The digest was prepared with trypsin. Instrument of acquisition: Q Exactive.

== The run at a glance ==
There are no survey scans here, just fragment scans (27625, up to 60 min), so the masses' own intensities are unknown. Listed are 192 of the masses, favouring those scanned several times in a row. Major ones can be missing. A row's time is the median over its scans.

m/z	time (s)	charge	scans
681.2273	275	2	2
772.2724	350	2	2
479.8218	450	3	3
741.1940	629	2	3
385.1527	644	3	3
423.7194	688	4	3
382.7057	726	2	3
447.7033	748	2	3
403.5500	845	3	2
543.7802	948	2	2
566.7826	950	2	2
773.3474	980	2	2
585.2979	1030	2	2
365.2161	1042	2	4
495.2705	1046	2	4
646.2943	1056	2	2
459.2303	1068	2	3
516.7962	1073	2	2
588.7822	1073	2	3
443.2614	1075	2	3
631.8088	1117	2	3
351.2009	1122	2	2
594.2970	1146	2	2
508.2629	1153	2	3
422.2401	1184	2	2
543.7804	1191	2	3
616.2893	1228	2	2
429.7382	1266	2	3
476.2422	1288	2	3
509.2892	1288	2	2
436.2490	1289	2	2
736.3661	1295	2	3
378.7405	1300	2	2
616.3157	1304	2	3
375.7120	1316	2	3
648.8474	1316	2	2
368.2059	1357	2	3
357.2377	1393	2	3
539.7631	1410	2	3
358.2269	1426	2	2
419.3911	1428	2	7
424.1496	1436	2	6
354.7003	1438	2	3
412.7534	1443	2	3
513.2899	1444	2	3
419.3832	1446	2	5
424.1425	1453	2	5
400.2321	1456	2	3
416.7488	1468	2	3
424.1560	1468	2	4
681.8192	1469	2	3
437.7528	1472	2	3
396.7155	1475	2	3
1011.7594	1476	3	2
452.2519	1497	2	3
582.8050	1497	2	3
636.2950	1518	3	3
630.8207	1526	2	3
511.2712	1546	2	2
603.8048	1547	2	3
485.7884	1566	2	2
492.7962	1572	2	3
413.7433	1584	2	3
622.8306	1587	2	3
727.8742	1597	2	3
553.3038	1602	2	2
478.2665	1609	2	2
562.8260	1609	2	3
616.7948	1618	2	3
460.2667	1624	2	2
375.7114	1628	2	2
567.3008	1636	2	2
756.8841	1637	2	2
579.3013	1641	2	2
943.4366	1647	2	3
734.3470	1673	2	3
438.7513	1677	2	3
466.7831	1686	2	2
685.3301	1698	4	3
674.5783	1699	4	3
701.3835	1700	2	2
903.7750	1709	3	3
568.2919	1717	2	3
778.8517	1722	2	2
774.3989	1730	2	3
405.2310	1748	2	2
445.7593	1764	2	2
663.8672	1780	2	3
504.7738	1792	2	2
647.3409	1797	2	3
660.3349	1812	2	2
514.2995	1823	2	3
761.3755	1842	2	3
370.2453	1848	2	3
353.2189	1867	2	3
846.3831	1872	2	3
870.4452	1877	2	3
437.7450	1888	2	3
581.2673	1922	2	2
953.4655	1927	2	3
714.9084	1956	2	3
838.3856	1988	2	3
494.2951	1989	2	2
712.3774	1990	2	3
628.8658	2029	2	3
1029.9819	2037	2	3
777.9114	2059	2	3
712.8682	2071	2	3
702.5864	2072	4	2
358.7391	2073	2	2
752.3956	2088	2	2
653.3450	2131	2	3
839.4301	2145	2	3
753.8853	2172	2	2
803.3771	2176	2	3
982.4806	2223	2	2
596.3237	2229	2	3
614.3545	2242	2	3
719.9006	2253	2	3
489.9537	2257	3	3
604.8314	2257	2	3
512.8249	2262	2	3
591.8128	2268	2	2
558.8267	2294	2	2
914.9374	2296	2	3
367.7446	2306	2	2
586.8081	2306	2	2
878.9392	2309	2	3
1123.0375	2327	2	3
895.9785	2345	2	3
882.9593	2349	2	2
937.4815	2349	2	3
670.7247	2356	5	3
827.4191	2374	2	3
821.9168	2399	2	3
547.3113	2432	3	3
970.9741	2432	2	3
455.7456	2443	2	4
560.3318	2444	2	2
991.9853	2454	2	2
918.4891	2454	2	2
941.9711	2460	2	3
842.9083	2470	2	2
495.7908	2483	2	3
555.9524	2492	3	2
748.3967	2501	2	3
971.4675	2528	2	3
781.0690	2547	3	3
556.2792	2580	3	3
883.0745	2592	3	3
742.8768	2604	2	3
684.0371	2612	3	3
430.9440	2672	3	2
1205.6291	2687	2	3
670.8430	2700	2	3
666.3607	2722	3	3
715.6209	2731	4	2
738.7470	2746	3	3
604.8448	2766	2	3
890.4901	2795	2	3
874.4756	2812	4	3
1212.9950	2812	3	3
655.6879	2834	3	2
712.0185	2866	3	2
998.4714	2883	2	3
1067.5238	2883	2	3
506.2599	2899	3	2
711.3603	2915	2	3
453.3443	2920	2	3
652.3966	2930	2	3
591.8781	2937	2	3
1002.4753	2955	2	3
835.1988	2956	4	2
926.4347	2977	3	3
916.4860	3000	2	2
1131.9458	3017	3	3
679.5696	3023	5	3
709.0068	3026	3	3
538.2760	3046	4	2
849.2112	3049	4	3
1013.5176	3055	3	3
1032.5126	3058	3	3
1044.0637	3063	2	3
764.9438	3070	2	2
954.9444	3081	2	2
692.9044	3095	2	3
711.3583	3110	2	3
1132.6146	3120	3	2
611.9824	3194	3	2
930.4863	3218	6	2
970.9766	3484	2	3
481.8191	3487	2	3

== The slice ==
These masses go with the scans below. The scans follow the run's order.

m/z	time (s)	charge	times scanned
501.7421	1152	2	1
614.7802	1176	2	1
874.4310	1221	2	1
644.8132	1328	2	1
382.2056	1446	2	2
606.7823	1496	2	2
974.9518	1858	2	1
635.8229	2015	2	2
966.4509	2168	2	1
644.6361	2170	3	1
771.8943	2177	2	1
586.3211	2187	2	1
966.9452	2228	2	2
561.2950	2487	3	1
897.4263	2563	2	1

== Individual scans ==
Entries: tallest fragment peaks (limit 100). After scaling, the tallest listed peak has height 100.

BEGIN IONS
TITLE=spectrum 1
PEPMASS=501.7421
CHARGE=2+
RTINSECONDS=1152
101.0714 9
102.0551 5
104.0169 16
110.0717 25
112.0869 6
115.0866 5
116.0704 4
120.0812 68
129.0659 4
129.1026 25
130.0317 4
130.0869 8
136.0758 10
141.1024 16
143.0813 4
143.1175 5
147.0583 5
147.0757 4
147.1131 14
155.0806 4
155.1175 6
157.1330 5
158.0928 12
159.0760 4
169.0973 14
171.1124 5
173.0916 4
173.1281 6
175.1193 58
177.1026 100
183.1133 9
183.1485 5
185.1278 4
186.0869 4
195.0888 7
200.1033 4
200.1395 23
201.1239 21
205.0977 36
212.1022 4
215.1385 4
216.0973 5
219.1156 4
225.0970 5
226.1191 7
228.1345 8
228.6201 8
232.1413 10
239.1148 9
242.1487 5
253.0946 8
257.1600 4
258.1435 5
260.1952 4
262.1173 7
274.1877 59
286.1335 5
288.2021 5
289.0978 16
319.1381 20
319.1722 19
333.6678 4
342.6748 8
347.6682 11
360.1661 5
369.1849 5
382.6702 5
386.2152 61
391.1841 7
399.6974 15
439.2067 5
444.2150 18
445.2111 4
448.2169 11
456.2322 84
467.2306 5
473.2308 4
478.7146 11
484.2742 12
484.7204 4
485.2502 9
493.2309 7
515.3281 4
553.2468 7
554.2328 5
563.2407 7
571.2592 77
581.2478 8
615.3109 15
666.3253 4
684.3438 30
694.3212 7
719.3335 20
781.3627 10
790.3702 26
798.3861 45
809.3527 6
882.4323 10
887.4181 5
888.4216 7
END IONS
Interpretation: GFNIDHSGR
Match confidence: 0.99
Marked peaks: a2 at 177.10 | y4 at 456.23 | y5 at 571.26 | imm(F) at 120.08 | y1 at 175.12 | y7 at 798.39 | b2 at 205.10 | y6 at 684.34 | imm(H) at 110.07 | internal NI-CO at 200.14 | b3 at 319.14 | y3 at 319.17 | y7 2+ at 399.70 | y1-NH3 at 158.09 | y7-NH3 at 781.36 | y2 at 232.14 | internal NI at 228.13 | y6 2+ at 342.67 | internal DH at 253.09 | y4 2+ at 228.62 | internal FN at 262.12 | parent-NH3 2+ at 493.23 | y5-H2O at 553.25 | y7-NH3 2+ at 391.18 | imm(R-NH3) at 112.09 | y5 2+ at 286.13 | y5-NH3 at 554.23 | y4-NH3 at 439.21 | internal HS at 225.10 | y6-H2O 2+ at 333.67 | y8 2+ at 473.23
Another precursor seems to contribute: IPAGVDTGDR [z=2] - y4 at 448.22 | y5 at 563.24 | y7 at 719.33 | y8 at 790.37 | y9 at 887.42

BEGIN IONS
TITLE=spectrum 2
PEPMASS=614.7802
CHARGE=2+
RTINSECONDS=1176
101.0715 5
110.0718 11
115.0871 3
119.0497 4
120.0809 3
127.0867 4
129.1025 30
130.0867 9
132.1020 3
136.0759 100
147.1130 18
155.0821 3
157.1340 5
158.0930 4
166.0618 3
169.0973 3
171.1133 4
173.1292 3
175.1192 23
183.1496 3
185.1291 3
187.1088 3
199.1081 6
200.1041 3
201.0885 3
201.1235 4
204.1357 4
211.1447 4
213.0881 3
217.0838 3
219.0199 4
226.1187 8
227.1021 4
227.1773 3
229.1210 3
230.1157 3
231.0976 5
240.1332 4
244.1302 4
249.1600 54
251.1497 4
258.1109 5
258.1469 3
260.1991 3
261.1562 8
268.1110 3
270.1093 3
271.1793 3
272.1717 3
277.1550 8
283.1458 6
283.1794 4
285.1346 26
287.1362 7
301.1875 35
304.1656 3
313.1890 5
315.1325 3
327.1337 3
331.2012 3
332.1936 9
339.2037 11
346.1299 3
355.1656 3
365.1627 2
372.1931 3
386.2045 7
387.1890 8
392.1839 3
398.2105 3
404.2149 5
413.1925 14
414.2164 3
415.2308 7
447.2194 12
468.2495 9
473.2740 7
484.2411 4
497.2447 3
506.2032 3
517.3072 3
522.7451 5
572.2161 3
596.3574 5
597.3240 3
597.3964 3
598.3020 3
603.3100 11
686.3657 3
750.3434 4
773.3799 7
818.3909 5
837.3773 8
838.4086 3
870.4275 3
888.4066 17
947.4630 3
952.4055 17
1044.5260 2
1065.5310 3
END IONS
Interpretation: YLDSM[Oxidation]GVDANK
Match confidence: 0.99
Marked peaks: imm(Y) at 136.08 | a2 at 249.16 | y1-H2O at 129.10 | y1 at 147.11 | y9 at 952.41 | y9-CH4SO at 888.41 | y4 at 447.22 | y6 at 603.31 | y1-NH3 at 130.09 | y3 at 332.19 | y2 at 261.16 | b2 at 277.16 | y8 at 837.38 | y8-CH4SO at 773.38 | y2-NH3 at 244.13 | y7 at 750.34 | b3 at 392.18

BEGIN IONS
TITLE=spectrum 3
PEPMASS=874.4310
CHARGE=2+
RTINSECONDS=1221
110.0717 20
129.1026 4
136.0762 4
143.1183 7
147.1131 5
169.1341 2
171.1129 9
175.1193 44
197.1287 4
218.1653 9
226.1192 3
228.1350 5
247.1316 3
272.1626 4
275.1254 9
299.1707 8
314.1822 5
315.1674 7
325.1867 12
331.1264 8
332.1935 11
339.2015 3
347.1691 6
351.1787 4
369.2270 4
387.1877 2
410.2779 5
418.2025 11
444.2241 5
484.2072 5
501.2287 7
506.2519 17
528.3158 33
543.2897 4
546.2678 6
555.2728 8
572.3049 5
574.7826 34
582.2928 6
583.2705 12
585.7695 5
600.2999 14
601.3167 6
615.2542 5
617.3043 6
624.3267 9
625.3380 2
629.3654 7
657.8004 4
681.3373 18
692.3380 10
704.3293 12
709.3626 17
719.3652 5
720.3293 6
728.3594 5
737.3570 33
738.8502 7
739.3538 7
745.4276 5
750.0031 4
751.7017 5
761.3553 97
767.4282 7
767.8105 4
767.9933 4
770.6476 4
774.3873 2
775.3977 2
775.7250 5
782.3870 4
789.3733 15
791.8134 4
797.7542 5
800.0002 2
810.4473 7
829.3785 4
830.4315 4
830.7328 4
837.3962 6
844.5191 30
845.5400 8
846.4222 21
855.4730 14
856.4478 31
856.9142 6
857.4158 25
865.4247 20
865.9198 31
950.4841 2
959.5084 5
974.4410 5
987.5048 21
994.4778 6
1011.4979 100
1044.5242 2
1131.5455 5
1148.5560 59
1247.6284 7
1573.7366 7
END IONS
Interpretation: no reliable match

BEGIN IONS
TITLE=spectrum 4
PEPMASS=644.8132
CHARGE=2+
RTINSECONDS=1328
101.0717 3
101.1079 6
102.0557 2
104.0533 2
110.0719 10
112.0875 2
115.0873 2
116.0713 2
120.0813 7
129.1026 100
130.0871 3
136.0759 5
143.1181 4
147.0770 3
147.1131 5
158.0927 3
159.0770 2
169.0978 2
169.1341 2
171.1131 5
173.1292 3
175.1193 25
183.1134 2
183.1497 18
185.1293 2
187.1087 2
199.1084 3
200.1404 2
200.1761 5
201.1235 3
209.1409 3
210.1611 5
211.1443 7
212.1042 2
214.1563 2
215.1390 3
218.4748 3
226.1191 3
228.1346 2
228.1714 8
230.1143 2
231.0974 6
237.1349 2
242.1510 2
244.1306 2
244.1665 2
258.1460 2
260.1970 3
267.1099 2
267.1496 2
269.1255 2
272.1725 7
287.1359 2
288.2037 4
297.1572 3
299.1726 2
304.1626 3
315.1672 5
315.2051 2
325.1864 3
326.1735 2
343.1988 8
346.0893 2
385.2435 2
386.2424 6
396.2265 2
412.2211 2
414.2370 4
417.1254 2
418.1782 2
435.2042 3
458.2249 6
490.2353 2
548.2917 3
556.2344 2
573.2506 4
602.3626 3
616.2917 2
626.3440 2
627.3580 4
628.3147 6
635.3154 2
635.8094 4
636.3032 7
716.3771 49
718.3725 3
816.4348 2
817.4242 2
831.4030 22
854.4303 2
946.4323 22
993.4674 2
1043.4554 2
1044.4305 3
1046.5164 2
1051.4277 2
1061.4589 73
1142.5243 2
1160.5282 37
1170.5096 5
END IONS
Interpretation: KVDDDAPLMER
Match confidence: 0.99
Marked peaks: y9 at 1061.46 | y6 at 716.38 | y10 at 1160.53 | y1 at 175.12 | y7 at 831.40 | y8 at 946.43 | b2 at 228.17 | b3 at 343.20 | parent-NH3 2+ at 636.30 | b2-NH3 at 211.14 | y5-NH3 at 628.31 | b4 at 458.22 | a1 at 101.11 | b2-H2O at 210.16 | a2 at 200.18 | b5 at 573.25 | parent-H2O 2+ at 635.81 | y1-NH3 at 158.09 | y2 at 304.16 | y3 at 435.20 | y9-NH3 at 1044.43 | y4 at 548.29 | b3-H2O at 325.19 | b8 at 854.43 | y9-H2O at 1043.46 | internal DDDA at 417.13 | imm(M) at 104.05 | y3-NH3 at 418.18 | y2-NH3 at 287.14 | b3-NH3 at 326.17 | internal DDD at 346.09 | internal AP at 169.10 | imm(E) at 102.06 | y10-H2O at 1142.52 | a3 at 315.21 | imm(R-NH3) at 112.09

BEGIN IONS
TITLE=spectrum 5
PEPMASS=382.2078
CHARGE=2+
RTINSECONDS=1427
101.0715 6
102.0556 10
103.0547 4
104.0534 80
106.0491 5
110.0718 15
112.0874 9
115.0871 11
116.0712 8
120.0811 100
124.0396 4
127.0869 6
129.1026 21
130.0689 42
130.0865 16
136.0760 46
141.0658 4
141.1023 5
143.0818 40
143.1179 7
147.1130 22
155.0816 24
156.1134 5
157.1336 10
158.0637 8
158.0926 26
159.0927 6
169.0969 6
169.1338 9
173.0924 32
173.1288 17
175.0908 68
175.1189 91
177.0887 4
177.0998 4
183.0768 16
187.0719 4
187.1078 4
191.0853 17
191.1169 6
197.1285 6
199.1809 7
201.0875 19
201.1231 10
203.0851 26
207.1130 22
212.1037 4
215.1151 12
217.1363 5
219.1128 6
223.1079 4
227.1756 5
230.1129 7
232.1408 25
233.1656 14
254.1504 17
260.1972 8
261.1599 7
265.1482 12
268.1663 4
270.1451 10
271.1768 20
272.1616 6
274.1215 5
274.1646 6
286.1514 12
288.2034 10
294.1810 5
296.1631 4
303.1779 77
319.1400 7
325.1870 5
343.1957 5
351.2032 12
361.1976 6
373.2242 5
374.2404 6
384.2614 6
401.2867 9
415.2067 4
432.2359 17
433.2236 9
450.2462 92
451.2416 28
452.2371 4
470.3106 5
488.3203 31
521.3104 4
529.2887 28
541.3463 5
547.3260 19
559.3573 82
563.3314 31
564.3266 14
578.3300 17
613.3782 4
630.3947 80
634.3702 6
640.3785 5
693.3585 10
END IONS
Interpretation: EALFAGR
Match confidence: 0.99
Marked peaks: imm(F) at 120.08 | y4 at 450.25 | y1 at 175.12 | y3 at 303.18 | a2 at 173.09 | y5 at 563.33 | y1-NH3 at 158.09 | y2 at 232.14 | b2 at 201.09 | y4-H2O at 432.24 | b2-H2O at 183.08 | y2-NH3 at 215.12 | y3-NH3 at 286.15 | a1 at 102.06 | y4-NH3 at 433.22 | imm(R-NH3) at 112.09 | y6 at 634.37 | b3-H2O at 296.16
Another precursor seems to contribute: ADGFNLK [z=2] - y1 at 147.11 | b2 at 187.07 | y2 at 260.20 | y3 at 374.24 | y4 at 521.31 | y5 at 578.33 | y6 at 693.36

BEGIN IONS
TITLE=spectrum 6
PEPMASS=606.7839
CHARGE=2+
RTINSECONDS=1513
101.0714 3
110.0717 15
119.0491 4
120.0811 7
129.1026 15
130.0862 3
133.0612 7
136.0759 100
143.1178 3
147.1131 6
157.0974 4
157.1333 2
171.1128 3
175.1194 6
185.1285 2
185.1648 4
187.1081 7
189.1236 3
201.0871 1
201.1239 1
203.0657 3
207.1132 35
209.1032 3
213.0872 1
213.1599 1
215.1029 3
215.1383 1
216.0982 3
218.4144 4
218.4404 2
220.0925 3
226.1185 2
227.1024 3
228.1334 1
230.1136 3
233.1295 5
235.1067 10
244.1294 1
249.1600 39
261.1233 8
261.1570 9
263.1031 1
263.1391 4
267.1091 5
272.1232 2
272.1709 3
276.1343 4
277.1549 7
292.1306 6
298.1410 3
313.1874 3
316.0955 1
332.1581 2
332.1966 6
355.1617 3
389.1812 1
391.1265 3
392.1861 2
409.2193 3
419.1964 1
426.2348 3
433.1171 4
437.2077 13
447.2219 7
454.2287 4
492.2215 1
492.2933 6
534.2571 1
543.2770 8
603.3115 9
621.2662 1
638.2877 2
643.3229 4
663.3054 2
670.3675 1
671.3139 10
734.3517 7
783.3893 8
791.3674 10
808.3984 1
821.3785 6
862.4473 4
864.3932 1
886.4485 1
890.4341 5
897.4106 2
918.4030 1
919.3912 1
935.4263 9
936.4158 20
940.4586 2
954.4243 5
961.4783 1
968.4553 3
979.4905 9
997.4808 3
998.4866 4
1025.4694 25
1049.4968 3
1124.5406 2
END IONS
Compared with scan 2, this peptide measures about 15.99 Da lighter. The peaks in common include scan 2's b2, b3, y1, y2, y3, y4 and y6. Shifted by that mass: scan 2's y7 to 734.35, y8 to 821.38, y9 to 936.42.
Interpretation: YLDSMGVDANK
Match confidence: 0.99
Marked peaks: imm(Y) at 136.08 | a2 at 249.16 | y9 at 936.42 | y1-H2O at 129.10 | y6 at 603.31 | y2 at 261.16 | y4 at 447.22 | b2 at 277.15 | y7 at 734.35 | y8 at 821.38 | y1 at 147.11 | y3 at 332.20 | y10 at 1049.50 | y1-NH3 at 130.09 | internal DSMG at 391.13 | b3 at 392.19 | internal GVD at 272.12 | y9-NH3 at 919.39 | y9-H2O at 918.40 | y2-NH3 at 244.13

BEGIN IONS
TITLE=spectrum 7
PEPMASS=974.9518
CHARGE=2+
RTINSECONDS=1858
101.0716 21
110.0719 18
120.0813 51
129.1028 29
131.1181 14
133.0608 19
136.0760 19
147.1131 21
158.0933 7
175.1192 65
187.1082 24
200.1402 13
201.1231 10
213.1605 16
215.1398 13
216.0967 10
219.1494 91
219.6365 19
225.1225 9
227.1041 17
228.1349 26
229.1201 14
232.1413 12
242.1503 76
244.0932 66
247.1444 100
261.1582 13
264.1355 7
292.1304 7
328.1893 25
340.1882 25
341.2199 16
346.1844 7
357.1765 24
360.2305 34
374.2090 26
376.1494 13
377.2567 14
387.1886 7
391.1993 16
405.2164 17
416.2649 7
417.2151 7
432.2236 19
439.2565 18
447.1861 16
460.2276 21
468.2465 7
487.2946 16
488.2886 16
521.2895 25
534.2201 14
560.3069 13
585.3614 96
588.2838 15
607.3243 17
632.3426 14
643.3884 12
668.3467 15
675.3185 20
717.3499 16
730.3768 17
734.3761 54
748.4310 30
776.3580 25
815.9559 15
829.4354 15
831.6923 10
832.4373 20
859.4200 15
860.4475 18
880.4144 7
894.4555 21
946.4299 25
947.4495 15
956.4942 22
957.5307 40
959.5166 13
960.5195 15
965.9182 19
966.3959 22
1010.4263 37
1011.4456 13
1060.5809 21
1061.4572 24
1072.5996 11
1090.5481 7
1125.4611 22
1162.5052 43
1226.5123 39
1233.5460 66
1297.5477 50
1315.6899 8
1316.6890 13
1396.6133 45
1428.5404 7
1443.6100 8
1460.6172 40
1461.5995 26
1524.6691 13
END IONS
Interpretation: FVLQYATDSM[Oxidation]TSQNNGR via the M+1 peak
Match confidence: 0.99
Marked peaks: b2 at 247.14 | a2 at 219.15 | y12-CH4SO at 1233.55 | y1 at 175.12 | imm(F) at 120.08 | y12 at 1297.55 | y13-CH4SO at 1396.61 | y11-CH4SO at 1162.51 | y13 at 1460.62 | y11 at 1226.51 | y9 at 1010.43 | b3 at 360.23 | y9-CH4SO at 946.43 | y10-CH4SO at 1061.46 | y10 at 1125.46 | imm(Q) at 101.07 | y4 at 460.23 | y6 at 675.32 | imm(Y) at 136.08 | internal LQY at 405.22 | b4 at 488.29 | internal VLQ at 341.22 | y5 at 588.28 | y14-CH4SO at 1524.67 | y2 at 232.14 | y3 at 346.18 | y1-NH3 at 158.09

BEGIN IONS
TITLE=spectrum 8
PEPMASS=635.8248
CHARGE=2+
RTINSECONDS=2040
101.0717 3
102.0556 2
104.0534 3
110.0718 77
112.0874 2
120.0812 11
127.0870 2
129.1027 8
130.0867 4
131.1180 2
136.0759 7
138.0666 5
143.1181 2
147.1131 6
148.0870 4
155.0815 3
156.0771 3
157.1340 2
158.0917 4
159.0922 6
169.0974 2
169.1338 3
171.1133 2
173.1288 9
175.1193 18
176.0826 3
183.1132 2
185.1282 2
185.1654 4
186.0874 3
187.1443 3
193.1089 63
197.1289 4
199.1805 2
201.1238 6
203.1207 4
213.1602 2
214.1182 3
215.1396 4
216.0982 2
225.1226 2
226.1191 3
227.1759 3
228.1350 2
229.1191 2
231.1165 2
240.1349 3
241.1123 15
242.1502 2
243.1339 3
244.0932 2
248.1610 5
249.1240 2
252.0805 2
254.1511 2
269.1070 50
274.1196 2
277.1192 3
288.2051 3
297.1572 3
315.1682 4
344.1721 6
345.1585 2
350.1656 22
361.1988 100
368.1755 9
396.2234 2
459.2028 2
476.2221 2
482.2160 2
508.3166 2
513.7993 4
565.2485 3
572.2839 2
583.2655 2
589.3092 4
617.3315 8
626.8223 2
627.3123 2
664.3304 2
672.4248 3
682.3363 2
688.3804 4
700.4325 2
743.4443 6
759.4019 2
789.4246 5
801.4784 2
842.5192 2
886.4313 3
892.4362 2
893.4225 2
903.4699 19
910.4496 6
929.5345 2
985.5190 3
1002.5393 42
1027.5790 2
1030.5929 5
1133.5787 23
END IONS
Interpretation: HMVNTVLDWR
Match confidence: 0.99
Marked peaks: y2 at 361.20 | imm(H) at 110.07 | b2 at 269.11 | y8 at 1002.54 | y9 at 1133.58 | b3-H2O at 350.17 | y7 at 903.47 | y1 at 175.12 | a2 at 241.11 | internal TV-CO at 173.13 | b3 at 368.18 | imm(W) at 159.09 | y2-NH3 at 344.17 | internal TV at 201.12 | b8 at 910.45 | y6 at 789.42 | y4 at 589.31 | internal VL-CO at 185.17 | y5 at 688.38 | internal VNT at 315.17 | y1-NH3 at 158.09 | internal MV-CO at 203.12 | imm(M) at 104.05 | internal VN at 214.12 | internal VNT-H2O at 297.16 | y8-NH3 at 985.52 | internal MVN at 345.16 | b6-H2O at 664.33 | b5 at 583.27 | parent-NH3 2+ at 627.31 | b4 at 482.22 | internal VL at 213.16 | y3 at 476.22 | parent-H2O 2+ at 626.82 | b6 at 682.34 | internal MV at 231.12 | b8-H2O at 892.44 | internal LD at 229.12 | imm(R-NH3) at 112.09 | y4-NH3 at 572.28 | internal NT at 216.10 | internal TV-H2O at 183.11 | b8-NH3 at 893.42 | y3-NH3 at 459.20

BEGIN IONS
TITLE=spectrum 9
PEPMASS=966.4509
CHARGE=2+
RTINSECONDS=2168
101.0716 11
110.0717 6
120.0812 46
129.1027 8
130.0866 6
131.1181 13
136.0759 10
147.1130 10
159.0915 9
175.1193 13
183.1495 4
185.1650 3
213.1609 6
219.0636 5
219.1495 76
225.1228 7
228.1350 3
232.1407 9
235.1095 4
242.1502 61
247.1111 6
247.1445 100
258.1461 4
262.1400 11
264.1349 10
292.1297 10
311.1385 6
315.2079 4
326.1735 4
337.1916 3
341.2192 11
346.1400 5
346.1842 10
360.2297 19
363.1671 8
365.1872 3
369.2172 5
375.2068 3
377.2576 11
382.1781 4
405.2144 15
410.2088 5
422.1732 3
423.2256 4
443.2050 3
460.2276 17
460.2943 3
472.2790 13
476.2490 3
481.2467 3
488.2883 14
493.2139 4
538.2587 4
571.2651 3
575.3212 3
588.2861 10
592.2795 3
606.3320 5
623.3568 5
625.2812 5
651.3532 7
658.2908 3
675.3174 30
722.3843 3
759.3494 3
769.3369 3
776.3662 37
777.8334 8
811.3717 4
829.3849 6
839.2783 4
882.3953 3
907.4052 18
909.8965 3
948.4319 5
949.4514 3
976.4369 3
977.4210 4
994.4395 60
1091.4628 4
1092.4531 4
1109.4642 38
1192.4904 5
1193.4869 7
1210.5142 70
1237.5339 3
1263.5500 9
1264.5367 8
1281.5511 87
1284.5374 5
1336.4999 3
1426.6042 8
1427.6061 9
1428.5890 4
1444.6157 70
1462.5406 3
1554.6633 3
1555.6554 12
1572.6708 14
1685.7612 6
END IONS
Interpretation: FVLQYATDSMTSQNNGR
Match confidence: 0.99
Marked peaks: b2 at 247.14 | y12 at 1281.55 | a2 at 219.15 | y11 at 1210.51 | y13 at 1444.62 | internal LQ at 242.15 | y9 at 994.44 | imm(F) at 120.08 | y10 at 1109.46 | y7 at 776.37 | y6 at 675.32 | b3 at 360.23 | y8 at 907.41 | y4 at 460.23 | internal LQY at 405.21 | y14 at 1572.67 | b4 at 488.29 | y1 at 175.12 | y14-NH3 at 1555.66 | internal VLQ at 341.22 | imm(Q) at 101.07 | y5 at 588.29 | internal QY-CO at 264.13 | internal QY at 292.13 | y3 at 346.18 | imm(Y) at 136.08 | y2 at 232.14 | y13-H2O iso1 at 1427.61 | y12-H2O at 1263.55 | internal QYA at 363.17 | y14-H2O 2+ at 777.83 | y13-H2O at 1426.60 | y11-NH3 at 1193.49 | b5 at 651.35 | internal VL at 213.16 | y15 at 1685.76 | a5 at 623.36 | internal YA at 235.11 | y9-NH3 at 977.42 | y10-H2O at 1091.46 | y9-H2O at 976.44 | y6-NH3 at 658.29 | internal VL-CO at 185.17 | a4 at 460.29 | internal LQYA at 476.25 | y4-NH3 at 443.21 | y5-NH3 at 571.27 | b6 at 722.38 | y14-H2O at 1554.66

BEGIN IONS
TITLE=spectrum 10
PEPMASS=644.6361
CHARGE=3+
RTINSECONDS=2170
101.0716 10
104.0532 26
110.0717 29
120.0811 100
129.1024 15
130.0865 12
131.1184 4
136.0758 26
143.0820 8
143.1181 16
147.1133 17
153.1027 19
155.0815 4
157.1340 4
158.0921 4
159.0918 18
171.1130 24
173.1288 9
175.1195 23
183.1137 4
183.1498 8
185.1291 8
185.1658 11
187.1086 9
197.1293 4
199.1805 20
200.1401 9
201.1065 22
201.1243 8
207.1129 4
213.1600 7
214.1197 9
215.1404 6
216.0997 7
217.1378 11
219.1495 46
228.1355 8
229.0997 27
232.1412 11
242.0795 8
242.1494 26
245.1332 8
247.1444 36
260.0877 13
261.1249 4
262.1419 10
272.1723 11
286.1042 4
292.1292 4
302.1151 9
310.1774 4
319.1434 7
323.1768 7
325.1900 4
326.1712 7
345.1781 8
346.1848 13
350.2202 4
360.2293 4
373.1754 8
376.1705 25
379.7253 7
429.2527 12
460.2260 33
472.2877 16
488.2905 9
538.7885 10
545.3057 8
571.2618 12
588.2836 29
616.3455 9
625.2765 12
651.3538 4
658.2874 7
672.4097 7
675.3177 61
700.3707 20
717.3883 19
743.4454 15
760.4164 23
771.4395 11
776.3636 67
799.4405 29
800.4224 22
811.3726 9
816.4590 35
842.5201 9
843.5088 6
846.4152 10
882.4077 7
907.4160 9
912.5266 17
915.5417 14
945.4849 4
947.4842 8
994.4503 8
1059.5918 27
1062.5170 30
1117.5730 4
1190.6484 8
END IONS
Same neutral mass as scan 9, at another charge and at about the same time. The peaks in common include that scan's y2, y3, y4, y5, y6, y7, y8 and y9.
Interpretation: FVLQYATDSMTSQNNGR
Match confidence: 0.99
Marked peaks: imm(F) at 120.08 | y7 at 776.36 | y6 at 675.32 | a2 at 219.15 | b2 at 247.14 | y4 at 460.23 | y5 at 588.28 | imm(M) at 104.05 | imm(Y) at 136.08 | y1 at 175.12 | y3 at 346.18 | y5-NH3 at 571.26 | y2 at 232.14 | imm(Q) at 101.07 | b4 at 488.29 | y8 at 907.42 | y9 at 994.45 | y6-NH3 at 658.29 | b5 at 651.35 | b3 at 360.23 | y1-NH3 at 158.09

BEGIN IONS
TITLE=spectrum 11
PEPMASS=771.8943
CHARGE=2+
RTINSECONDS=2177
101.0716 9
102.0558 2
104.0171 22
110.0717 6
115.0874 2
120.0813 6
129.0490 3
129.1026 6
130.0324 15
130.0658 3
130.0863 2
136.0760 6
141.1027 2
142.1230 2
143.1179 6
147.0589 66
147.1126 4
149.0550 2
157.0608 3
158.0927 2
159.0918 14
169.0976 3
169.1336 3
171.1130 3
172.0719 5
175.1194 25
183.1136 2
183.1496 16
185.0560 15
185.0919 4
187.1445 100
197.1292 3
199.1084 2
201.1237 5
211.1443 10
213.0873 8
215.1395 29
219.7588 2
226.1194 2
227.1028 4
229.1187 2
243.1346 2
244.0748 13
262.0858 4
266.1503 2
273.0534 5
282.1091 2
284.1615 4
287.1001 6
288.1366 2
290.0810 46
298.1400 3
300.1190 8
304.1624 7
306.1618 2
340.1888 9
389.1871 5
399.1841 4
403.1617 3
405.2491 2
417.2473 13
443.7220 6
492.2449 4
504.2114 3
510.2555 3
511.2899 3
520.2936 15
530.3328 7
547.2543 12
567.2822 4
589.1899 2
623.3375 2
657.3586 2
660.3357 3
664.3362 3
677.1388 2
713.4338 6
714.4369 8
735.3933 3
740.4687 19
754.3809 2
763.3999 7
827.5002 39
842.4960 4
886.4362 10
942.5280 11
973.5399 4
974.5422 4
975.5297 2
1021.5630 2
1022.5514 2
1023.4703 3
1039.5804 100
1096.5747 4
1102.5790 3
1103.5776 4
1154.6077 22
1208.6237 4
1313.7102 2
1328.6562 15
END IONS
Interpretation: TLC[Propionamide]DPDSPIILER
Match confidence: 0.99
Marked peaks: y9 at 1039.58 | a2 at 187.14 | internal C[Propionamide]D at 290.08 | y7 at 827.50 | b2 at 215.14 | y1 at 175.12 | y10 at 1154.61 | y6 at 740.47 | internal PI-CO at 183.15 | y9 2+ at 520.29 | y11 at 1328.66 | y3 at 417.25 | y8 at 942.53 | internal PI at 211.14 | internal PDS at 300.12 | internal DP at 213.09 | y4 at 530.33 | y2 at 304.16 | b3 at 389.19 | internal SP at 185.09 | internal C[Propionamide]D-CO at 262.09 | y9-H2O 2+ at 511.29 | b4 at 504.21 | internal PDSPI at 510.26 | b2-H2O at 197.13 | y9-NH3 at 1022.55 | internal PDSPII at 623.34 | y9-H2O at 1021.56 | internal LC[Propionamide] at 288.14 | y7-H2O 2+ at 405.25 | y1-NH3 at 158.09 | imm(E) at 102.06 | internal LE at 243.13 | internal PDS-H2O at 282.11

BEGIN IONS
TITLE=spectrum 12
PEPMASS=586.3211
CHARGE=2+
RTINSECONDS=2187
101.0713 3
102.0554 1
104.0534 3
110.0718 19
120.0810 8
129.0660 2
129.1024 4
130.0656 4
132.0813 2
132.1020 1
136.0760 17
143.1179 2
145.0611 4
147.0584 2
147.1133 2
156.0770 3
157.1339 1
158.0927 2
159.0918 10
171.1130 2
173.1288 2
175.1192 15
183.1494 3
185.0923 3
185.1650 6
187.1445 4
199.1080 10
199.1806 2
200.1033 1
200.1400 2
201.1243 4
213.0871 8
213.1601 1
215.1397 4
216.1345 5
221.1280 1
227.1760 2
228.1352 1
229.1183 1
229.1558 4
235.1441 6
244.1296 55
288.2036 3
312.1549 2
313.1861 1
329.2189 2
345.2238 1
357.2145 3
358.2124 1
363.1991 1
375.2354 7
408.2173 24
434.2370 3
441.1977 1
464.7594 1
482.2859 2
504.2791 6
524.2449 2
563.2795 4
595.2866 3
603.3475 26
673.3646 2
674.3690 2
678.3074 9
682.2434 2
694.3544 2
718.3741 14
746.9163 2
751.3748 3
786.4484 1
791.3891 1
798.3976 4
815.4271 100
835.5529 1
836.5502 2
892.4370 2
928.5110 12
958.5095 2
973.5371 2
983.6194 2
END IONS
Interpretation: SGVLPDVESLR
Match confidence: 0.99
Marked peaks: y7 at 815.43 | b3 at 244.13 | y5 at 603.35 | y7 2+ at 408.22 | y1 at 175.12 | y6 at 718.37 | y8 at 928.51 | internal PD at 213.09 | y3 at 375.24 | internal VL-CO at 185.17 | y4 at 504.28 | a3 at 216.13 | y7-NH3 at 798.40 | b2 at 145.06 | internal SL at 201.12 | y2 at 288.20 | b4 at 357.21 | internal PD-CO at 185.09 | y1-NH3 at 158.09 | internal PDV at 312.15 | a4 at 329.22 | internal SL-CO at 173.13 | internal VE at 229.12 | internal VL at 213.16 | y3-NH3 at 358.21 | internal PDVE at 441.20 | imm(E) at 102.06 | y8 2+ at 464.76

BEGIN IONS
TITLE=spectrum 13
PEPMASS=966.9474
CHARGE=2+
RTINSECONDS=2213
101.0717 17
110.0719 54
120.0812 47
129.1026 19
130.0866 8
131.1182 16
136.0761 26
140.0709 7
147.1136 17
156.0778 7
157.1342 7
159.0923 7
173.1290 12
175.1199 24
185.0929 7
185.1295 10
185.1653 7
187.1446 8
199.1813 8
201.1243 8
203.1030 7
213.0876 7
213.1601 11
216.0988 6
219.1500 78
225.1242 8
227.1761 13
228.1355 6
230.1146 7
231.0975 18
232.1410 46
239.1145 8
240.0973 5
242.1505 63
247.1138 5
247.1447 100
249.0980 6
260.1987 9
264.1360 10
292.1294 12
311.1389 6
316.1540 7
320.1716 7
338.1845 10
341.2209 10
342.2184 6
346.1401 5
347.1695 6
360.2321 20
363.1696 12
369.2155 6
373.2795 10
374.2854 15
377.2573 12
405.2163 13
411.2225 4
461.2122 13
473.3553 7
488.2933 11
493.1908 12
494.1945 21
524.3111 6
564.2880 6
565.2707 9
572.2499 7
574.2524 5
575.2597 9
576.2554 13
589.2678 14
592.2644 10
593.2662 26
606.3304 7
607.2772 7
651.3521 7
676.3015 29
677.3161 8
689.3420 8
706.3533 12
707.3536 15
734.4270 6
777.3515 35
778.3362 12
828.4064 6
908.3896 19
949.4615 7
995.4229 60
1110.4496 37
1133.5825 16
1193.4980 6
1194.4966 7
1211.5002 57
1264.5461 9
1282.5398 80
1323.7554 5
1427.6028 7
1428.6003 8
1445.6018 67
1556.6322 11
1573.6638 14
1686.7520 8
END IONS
Against scan 9, this peptide measures about 0.99 Da heavier. Recurring here: scan 9's b2, b3, b4, b5, y1 and y2. Shifted by that mass: scan 9's y3 to 347.17, y4 to 461.21, y5 to 589.27, y6 to 676.30, y7 to 777.35.
Interpretation: FVLQYATDSMTSQNN[Deamidated]GR
Match confidence: 0.99
Marked peaks: b2 at 247.14 | y12 at 1282.54 | a2 at 219.15 | y13 at 1445.60 | internal LQ at 242.15 | y9 at 995.42 | y11 at 1211.50 | imm(F) at 120.08 | y2 at 232.14 | y10 at 1110.45 | y7 at 777.35 | y6 at 676.30 | imm(Y) at 136.08 | y1 at 175.12 | b3 at 360.23 | y8 at 908.39 | imm(Q) at 101.07 | y14 at 1573.66 | y5 at 589.27 | y4 at 461.21 | internal LQY at 405.22 | y14-H2O 2+ at 778.34 | internal QY at 292.13 | internal QYA at 363.17 | internal VL at 213.16 | b4 at 488.29 | y14-NH3 at 1556.63 | internal QY-CO at 264.14 | internal VLQ at 341.22 | y13-H2O iso1 at 1428.60 | y15 at 1686.75 | y11-H2O iso1 at 1194.50 | internal VL-CO at 185.17 | y13-H2O at 1427.60 | y5-NH3 at 572.25 | b5 at 651.35 | y11-H2O at 1193.50 | y3 at 347.17 | internal SQ at 216.10 | b3-H2O at 342.22

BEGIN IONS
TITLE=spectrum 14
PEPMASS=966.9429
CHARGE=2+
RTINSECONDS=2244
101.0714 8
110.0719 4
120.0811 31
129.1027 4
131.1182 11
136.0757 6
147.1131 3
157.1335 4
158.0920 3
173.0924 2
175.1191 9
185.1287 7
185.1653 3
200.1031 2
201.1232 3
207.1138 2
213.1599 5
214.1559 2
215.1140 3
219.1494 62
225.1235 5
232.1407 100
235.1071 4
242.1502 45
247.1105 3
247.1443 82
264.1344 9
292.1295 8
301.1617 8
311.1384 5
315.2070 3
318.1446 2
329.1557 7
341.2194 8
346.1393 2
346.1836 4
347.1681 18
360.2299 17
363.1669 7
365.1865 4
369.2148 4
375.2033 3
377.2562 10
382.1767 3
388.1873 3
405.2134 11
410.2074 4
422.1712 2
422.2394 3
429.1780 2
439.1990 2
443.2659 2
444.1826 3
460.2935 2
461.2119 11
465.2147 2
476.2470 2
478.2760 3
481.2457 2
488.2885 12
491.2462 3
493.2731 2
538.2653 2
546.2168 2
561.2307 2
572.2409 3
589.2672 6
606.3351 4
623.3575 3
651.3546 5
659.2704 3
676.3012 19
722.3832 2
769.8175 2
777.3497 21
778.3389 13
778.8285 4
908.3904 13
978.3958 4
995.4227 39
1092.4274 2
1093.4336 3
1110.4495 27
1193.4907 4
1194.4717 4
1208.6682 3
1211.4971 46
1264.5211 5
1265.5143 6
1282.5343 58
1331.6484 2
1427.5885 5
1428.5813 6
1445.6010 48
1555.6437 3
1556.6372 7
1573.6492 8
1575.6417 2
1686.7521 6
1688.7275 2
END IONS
Same precursor as scan 13. Shared peaks include that scan's y8, y9, y10, y11, y12, y13, y14 and y15.
Interpretation: FVLQYATDSMTSQNN[Deamidated]GR
Match confidence: 0.98
Marked peaks: y2 at 232.14 | b2 at 247.14 | a2 at 219.15 | y12 at 1282.53 | y13 at 1445.60 | y11 at 1211.50 | internal LQ at 242.15 | y9 at 995.42 | imm(F) at 120.08 | y10 at 1110.45 | y7 at 777.35 | y6 at 676.30 | y3 at 347.17 | b3 at 360.23 | y8 at 908.39 | b4 at 488.29 | internal LQY at 405.21 | y4 at 461.21 | y1 at 175.12 | internal QY-CO at 264.13 | internal QY at 292.13 | internal VLQ at 341.22 | imm(Q) at 101.07 | y14 at 1573.65 | y3-H2O at 329.16 | y14-NH3 at 1556.64 | internal QYA at 363.17 | imm(Y) at 136.08 | y5 at 589.27 | y13-NH3 at 1428.58 | y12-NH3 at 1265.51 | y15 at 1686.75 | b5 at 651.35 | y12-H2O at 1264.52 | y13-H2O at 1427.59 | internal VL at 213.16 | internal YA at 235.11 | y11-NH3 at 1194.47 | y11-H2O at 1193.49 | y9-NH3 at 978.40 | internal VL-CO at 185.17 | y4-NH3 at 444.18 | y5-NH3 at 572.24 | y1-NH3 at 158.09 | y2-NH3 at 215.11 | a5 at 623.36 | y14-H2O at 1555.64 | y6-NH3 at 659.27 | a4 at 460.29 | internal LQ-CO at 214.16 | b6 at 722.38 | internal YA-CO at 207.11 | internal AT at 173.09

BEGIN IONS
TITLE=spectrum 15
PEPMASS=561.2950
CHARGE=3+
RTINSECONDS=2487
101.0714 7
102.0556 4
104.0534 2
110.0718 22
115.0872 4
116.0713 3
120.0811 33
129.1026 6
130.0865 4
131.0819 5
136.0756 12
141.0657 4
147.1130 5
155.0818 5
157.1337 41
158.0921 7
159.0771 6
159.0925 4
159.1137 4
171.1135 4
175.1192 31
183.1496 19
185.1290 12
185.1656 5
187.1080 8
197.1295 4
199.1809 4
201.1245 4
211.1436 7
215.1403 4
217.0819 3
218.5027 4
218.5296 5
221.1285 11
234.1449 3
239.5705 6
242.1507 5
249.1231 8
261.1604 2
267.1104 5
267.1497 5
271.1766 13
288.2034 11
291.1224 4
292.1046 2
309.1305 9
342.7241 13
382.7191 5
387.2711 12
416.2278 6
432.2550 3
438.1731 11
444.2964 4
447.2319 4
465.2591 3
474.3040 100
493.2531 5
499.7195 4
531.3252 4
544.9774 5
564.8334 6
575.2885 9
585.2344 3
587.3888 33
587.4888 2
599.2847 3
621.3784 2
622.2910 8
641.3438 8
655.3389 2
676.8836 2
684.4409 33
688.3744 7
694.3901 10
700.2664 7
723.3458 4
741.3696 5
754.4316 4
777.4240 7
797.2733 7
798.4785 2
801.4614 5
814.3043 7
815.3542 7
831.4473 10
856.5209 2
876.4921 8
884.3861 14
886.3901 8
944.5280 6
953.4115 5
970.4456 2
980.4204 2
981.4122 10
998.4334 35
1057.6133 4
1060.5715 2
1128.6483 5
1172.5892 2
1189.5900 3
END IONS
Interpretation: AIGNHEFDNPLSVLR
Match confidence: 0.99
Marked peaks: y4 at 474.30 | a2 at 157.13 | b9 at 998.43 | y6 at 684.44 | y5 at 587.39 | imm(F) at 120.08 | y1 at 175.12 | imm(H) at 110.07 | internal PL-CO at 183.15 | b8 at 884.39 | y2-NH3 at 271.18 | y6 2+ at 342.72 | b2 at 185.13 | y3 at 387.27 | y2 at 288.20 | internal GNHE at 438.17 | b9-NH3 at 981.41 | internal GNH at 309.13 | b6 at 622.29 | internal SV at 187.11 | internal PL at 211.14 | y1-NH3 at 158.09 | internal HE at 267.11 | b3 at 242.15 | b5 at 493.25 | b9 2+ at 499.72 | internal LS at 201.12 | internal IG at 171.11 | imm(E) at 102.06 | internal SV-CO at 159.11 | a5 at 465.26 | b9-H2O at 980.42 | y11-NH3 2+ at 655.34 | y10-NH3 at 1172.59 | y9 at 1060.57 | y7 at 798.48

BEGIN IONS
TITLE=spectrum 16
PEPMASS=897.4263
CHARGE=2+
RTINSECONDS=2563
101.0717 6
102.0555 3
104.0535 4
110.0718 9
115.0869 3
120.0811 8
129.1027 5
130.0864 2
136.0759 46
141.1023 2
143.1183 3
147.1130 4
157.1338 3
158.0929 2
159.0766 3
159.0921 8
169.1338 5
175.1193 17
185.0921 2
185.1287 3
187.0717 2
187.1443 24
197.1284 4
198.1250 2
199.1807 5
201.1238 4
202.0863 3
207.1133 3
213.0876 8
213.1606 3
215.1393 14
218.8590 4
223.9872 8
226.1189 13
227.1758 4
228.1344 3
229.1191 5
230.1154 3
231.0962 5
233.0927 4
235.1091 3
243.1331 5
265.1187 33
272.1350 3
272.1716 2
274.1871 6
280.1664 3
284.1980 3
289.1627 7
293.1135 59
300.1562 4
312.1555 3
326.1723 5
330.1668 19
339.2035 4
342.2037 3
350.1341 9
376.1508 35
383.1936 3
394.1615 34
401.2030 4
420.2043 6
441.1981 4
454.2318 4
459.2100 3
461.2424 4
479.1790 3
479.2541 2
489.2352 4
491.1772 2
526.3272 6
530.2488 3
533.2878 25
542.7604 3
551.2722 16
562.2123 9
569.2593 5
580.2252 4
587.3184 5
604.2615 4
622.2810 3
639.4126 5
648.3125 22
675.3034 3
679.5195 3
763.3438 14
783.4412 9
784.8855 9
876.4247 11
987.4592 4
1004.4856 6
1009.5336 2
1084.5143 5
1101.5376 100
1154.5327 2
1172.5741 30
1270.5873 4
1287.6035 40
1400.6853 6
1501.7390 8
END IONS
Interpretation: YETIDAPQIDDLMNR
Match confidence: 0.99
Marked peaks: y9 at 1101.54 | b2 at 293.11 | imm(Y) at 136.08 | y11 at 1287.60 | b3-H2O at 376.15 | b3 at 394.16 | a2 at 265.12 | y10 at 1172.57 | y4 at 533.29 | internal TI-CO at 187.14 | y5 at 648.31 | internal TID at 330.17 | y1 at 175.12 | y9 2+ at 551.27 | y6 at 763.34 | internal TI at 215.14 | internal PQ at 226.12 | y7 at 876.42 | y13 at 1501.74 | internal ET-H2O at 213.09 | y2 at 289.16 | y12 at 1400.69 | y3 at 420.20 | y8 at 1004.49 | imm(Q) at 101.07 | internal ID at 229.12 | internal ET at 231.10 | internal PQIDD at 569.26 | y9-NH3 at 1084.51 | b5-H2O at 604.26 | internal TI-H2O at 197.13 | internal IDA at 300.16 | internal PQID at 454.23 | b4-H2O at 489.24 | internal PQI at 339.20 | imm(M) at 104.05 | internal ID-CO at 201.12 | y8-NH3 at 987.46 | internal TIDA at 401.20 | internal DA-CO at 159.08 | internal ETID at 459.21 | y2-NH3 at 272.14 | b6-H2O at 675.30 | imm(E) at 102.06 | internal TID-H2O at 312.16 | y9-NH3 2+ at 542.76 | internal DA at 187.07 | internal PQ-CO at 198.13 | y1-NH3 at 158.09

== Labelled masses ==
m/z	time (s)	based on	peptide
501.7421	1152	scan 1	GFNIDHSGR
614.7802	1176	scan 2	YLDSM[Oxidation]GVDANK
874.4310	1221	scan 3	not assigned
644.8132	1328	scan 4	KVDDDAPLMER
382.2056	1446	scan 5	EALFAGR
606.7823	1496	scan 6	YLDSMGVDANK
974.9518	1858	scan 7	FVLQYATDSM[Oxidation]TSQNNGR via the M+1 peak
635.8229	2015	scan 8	HMVNTVLDWR
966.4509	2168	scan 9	FVLQYATDSMTSQNNGR
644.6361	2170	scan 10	FVLQYATDSMTSQNNGR
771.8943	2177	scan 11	TLC[Propionamide]DPDSPIILER
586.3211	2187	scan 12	SGVLPDVESLR
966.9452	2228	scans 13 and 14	FVLQYATDSMTSQNN[Deamidated]GR
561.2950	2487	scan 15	AIGNHEFDNPLSVLR
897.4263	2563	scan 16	YETIDAPQIDDLMNR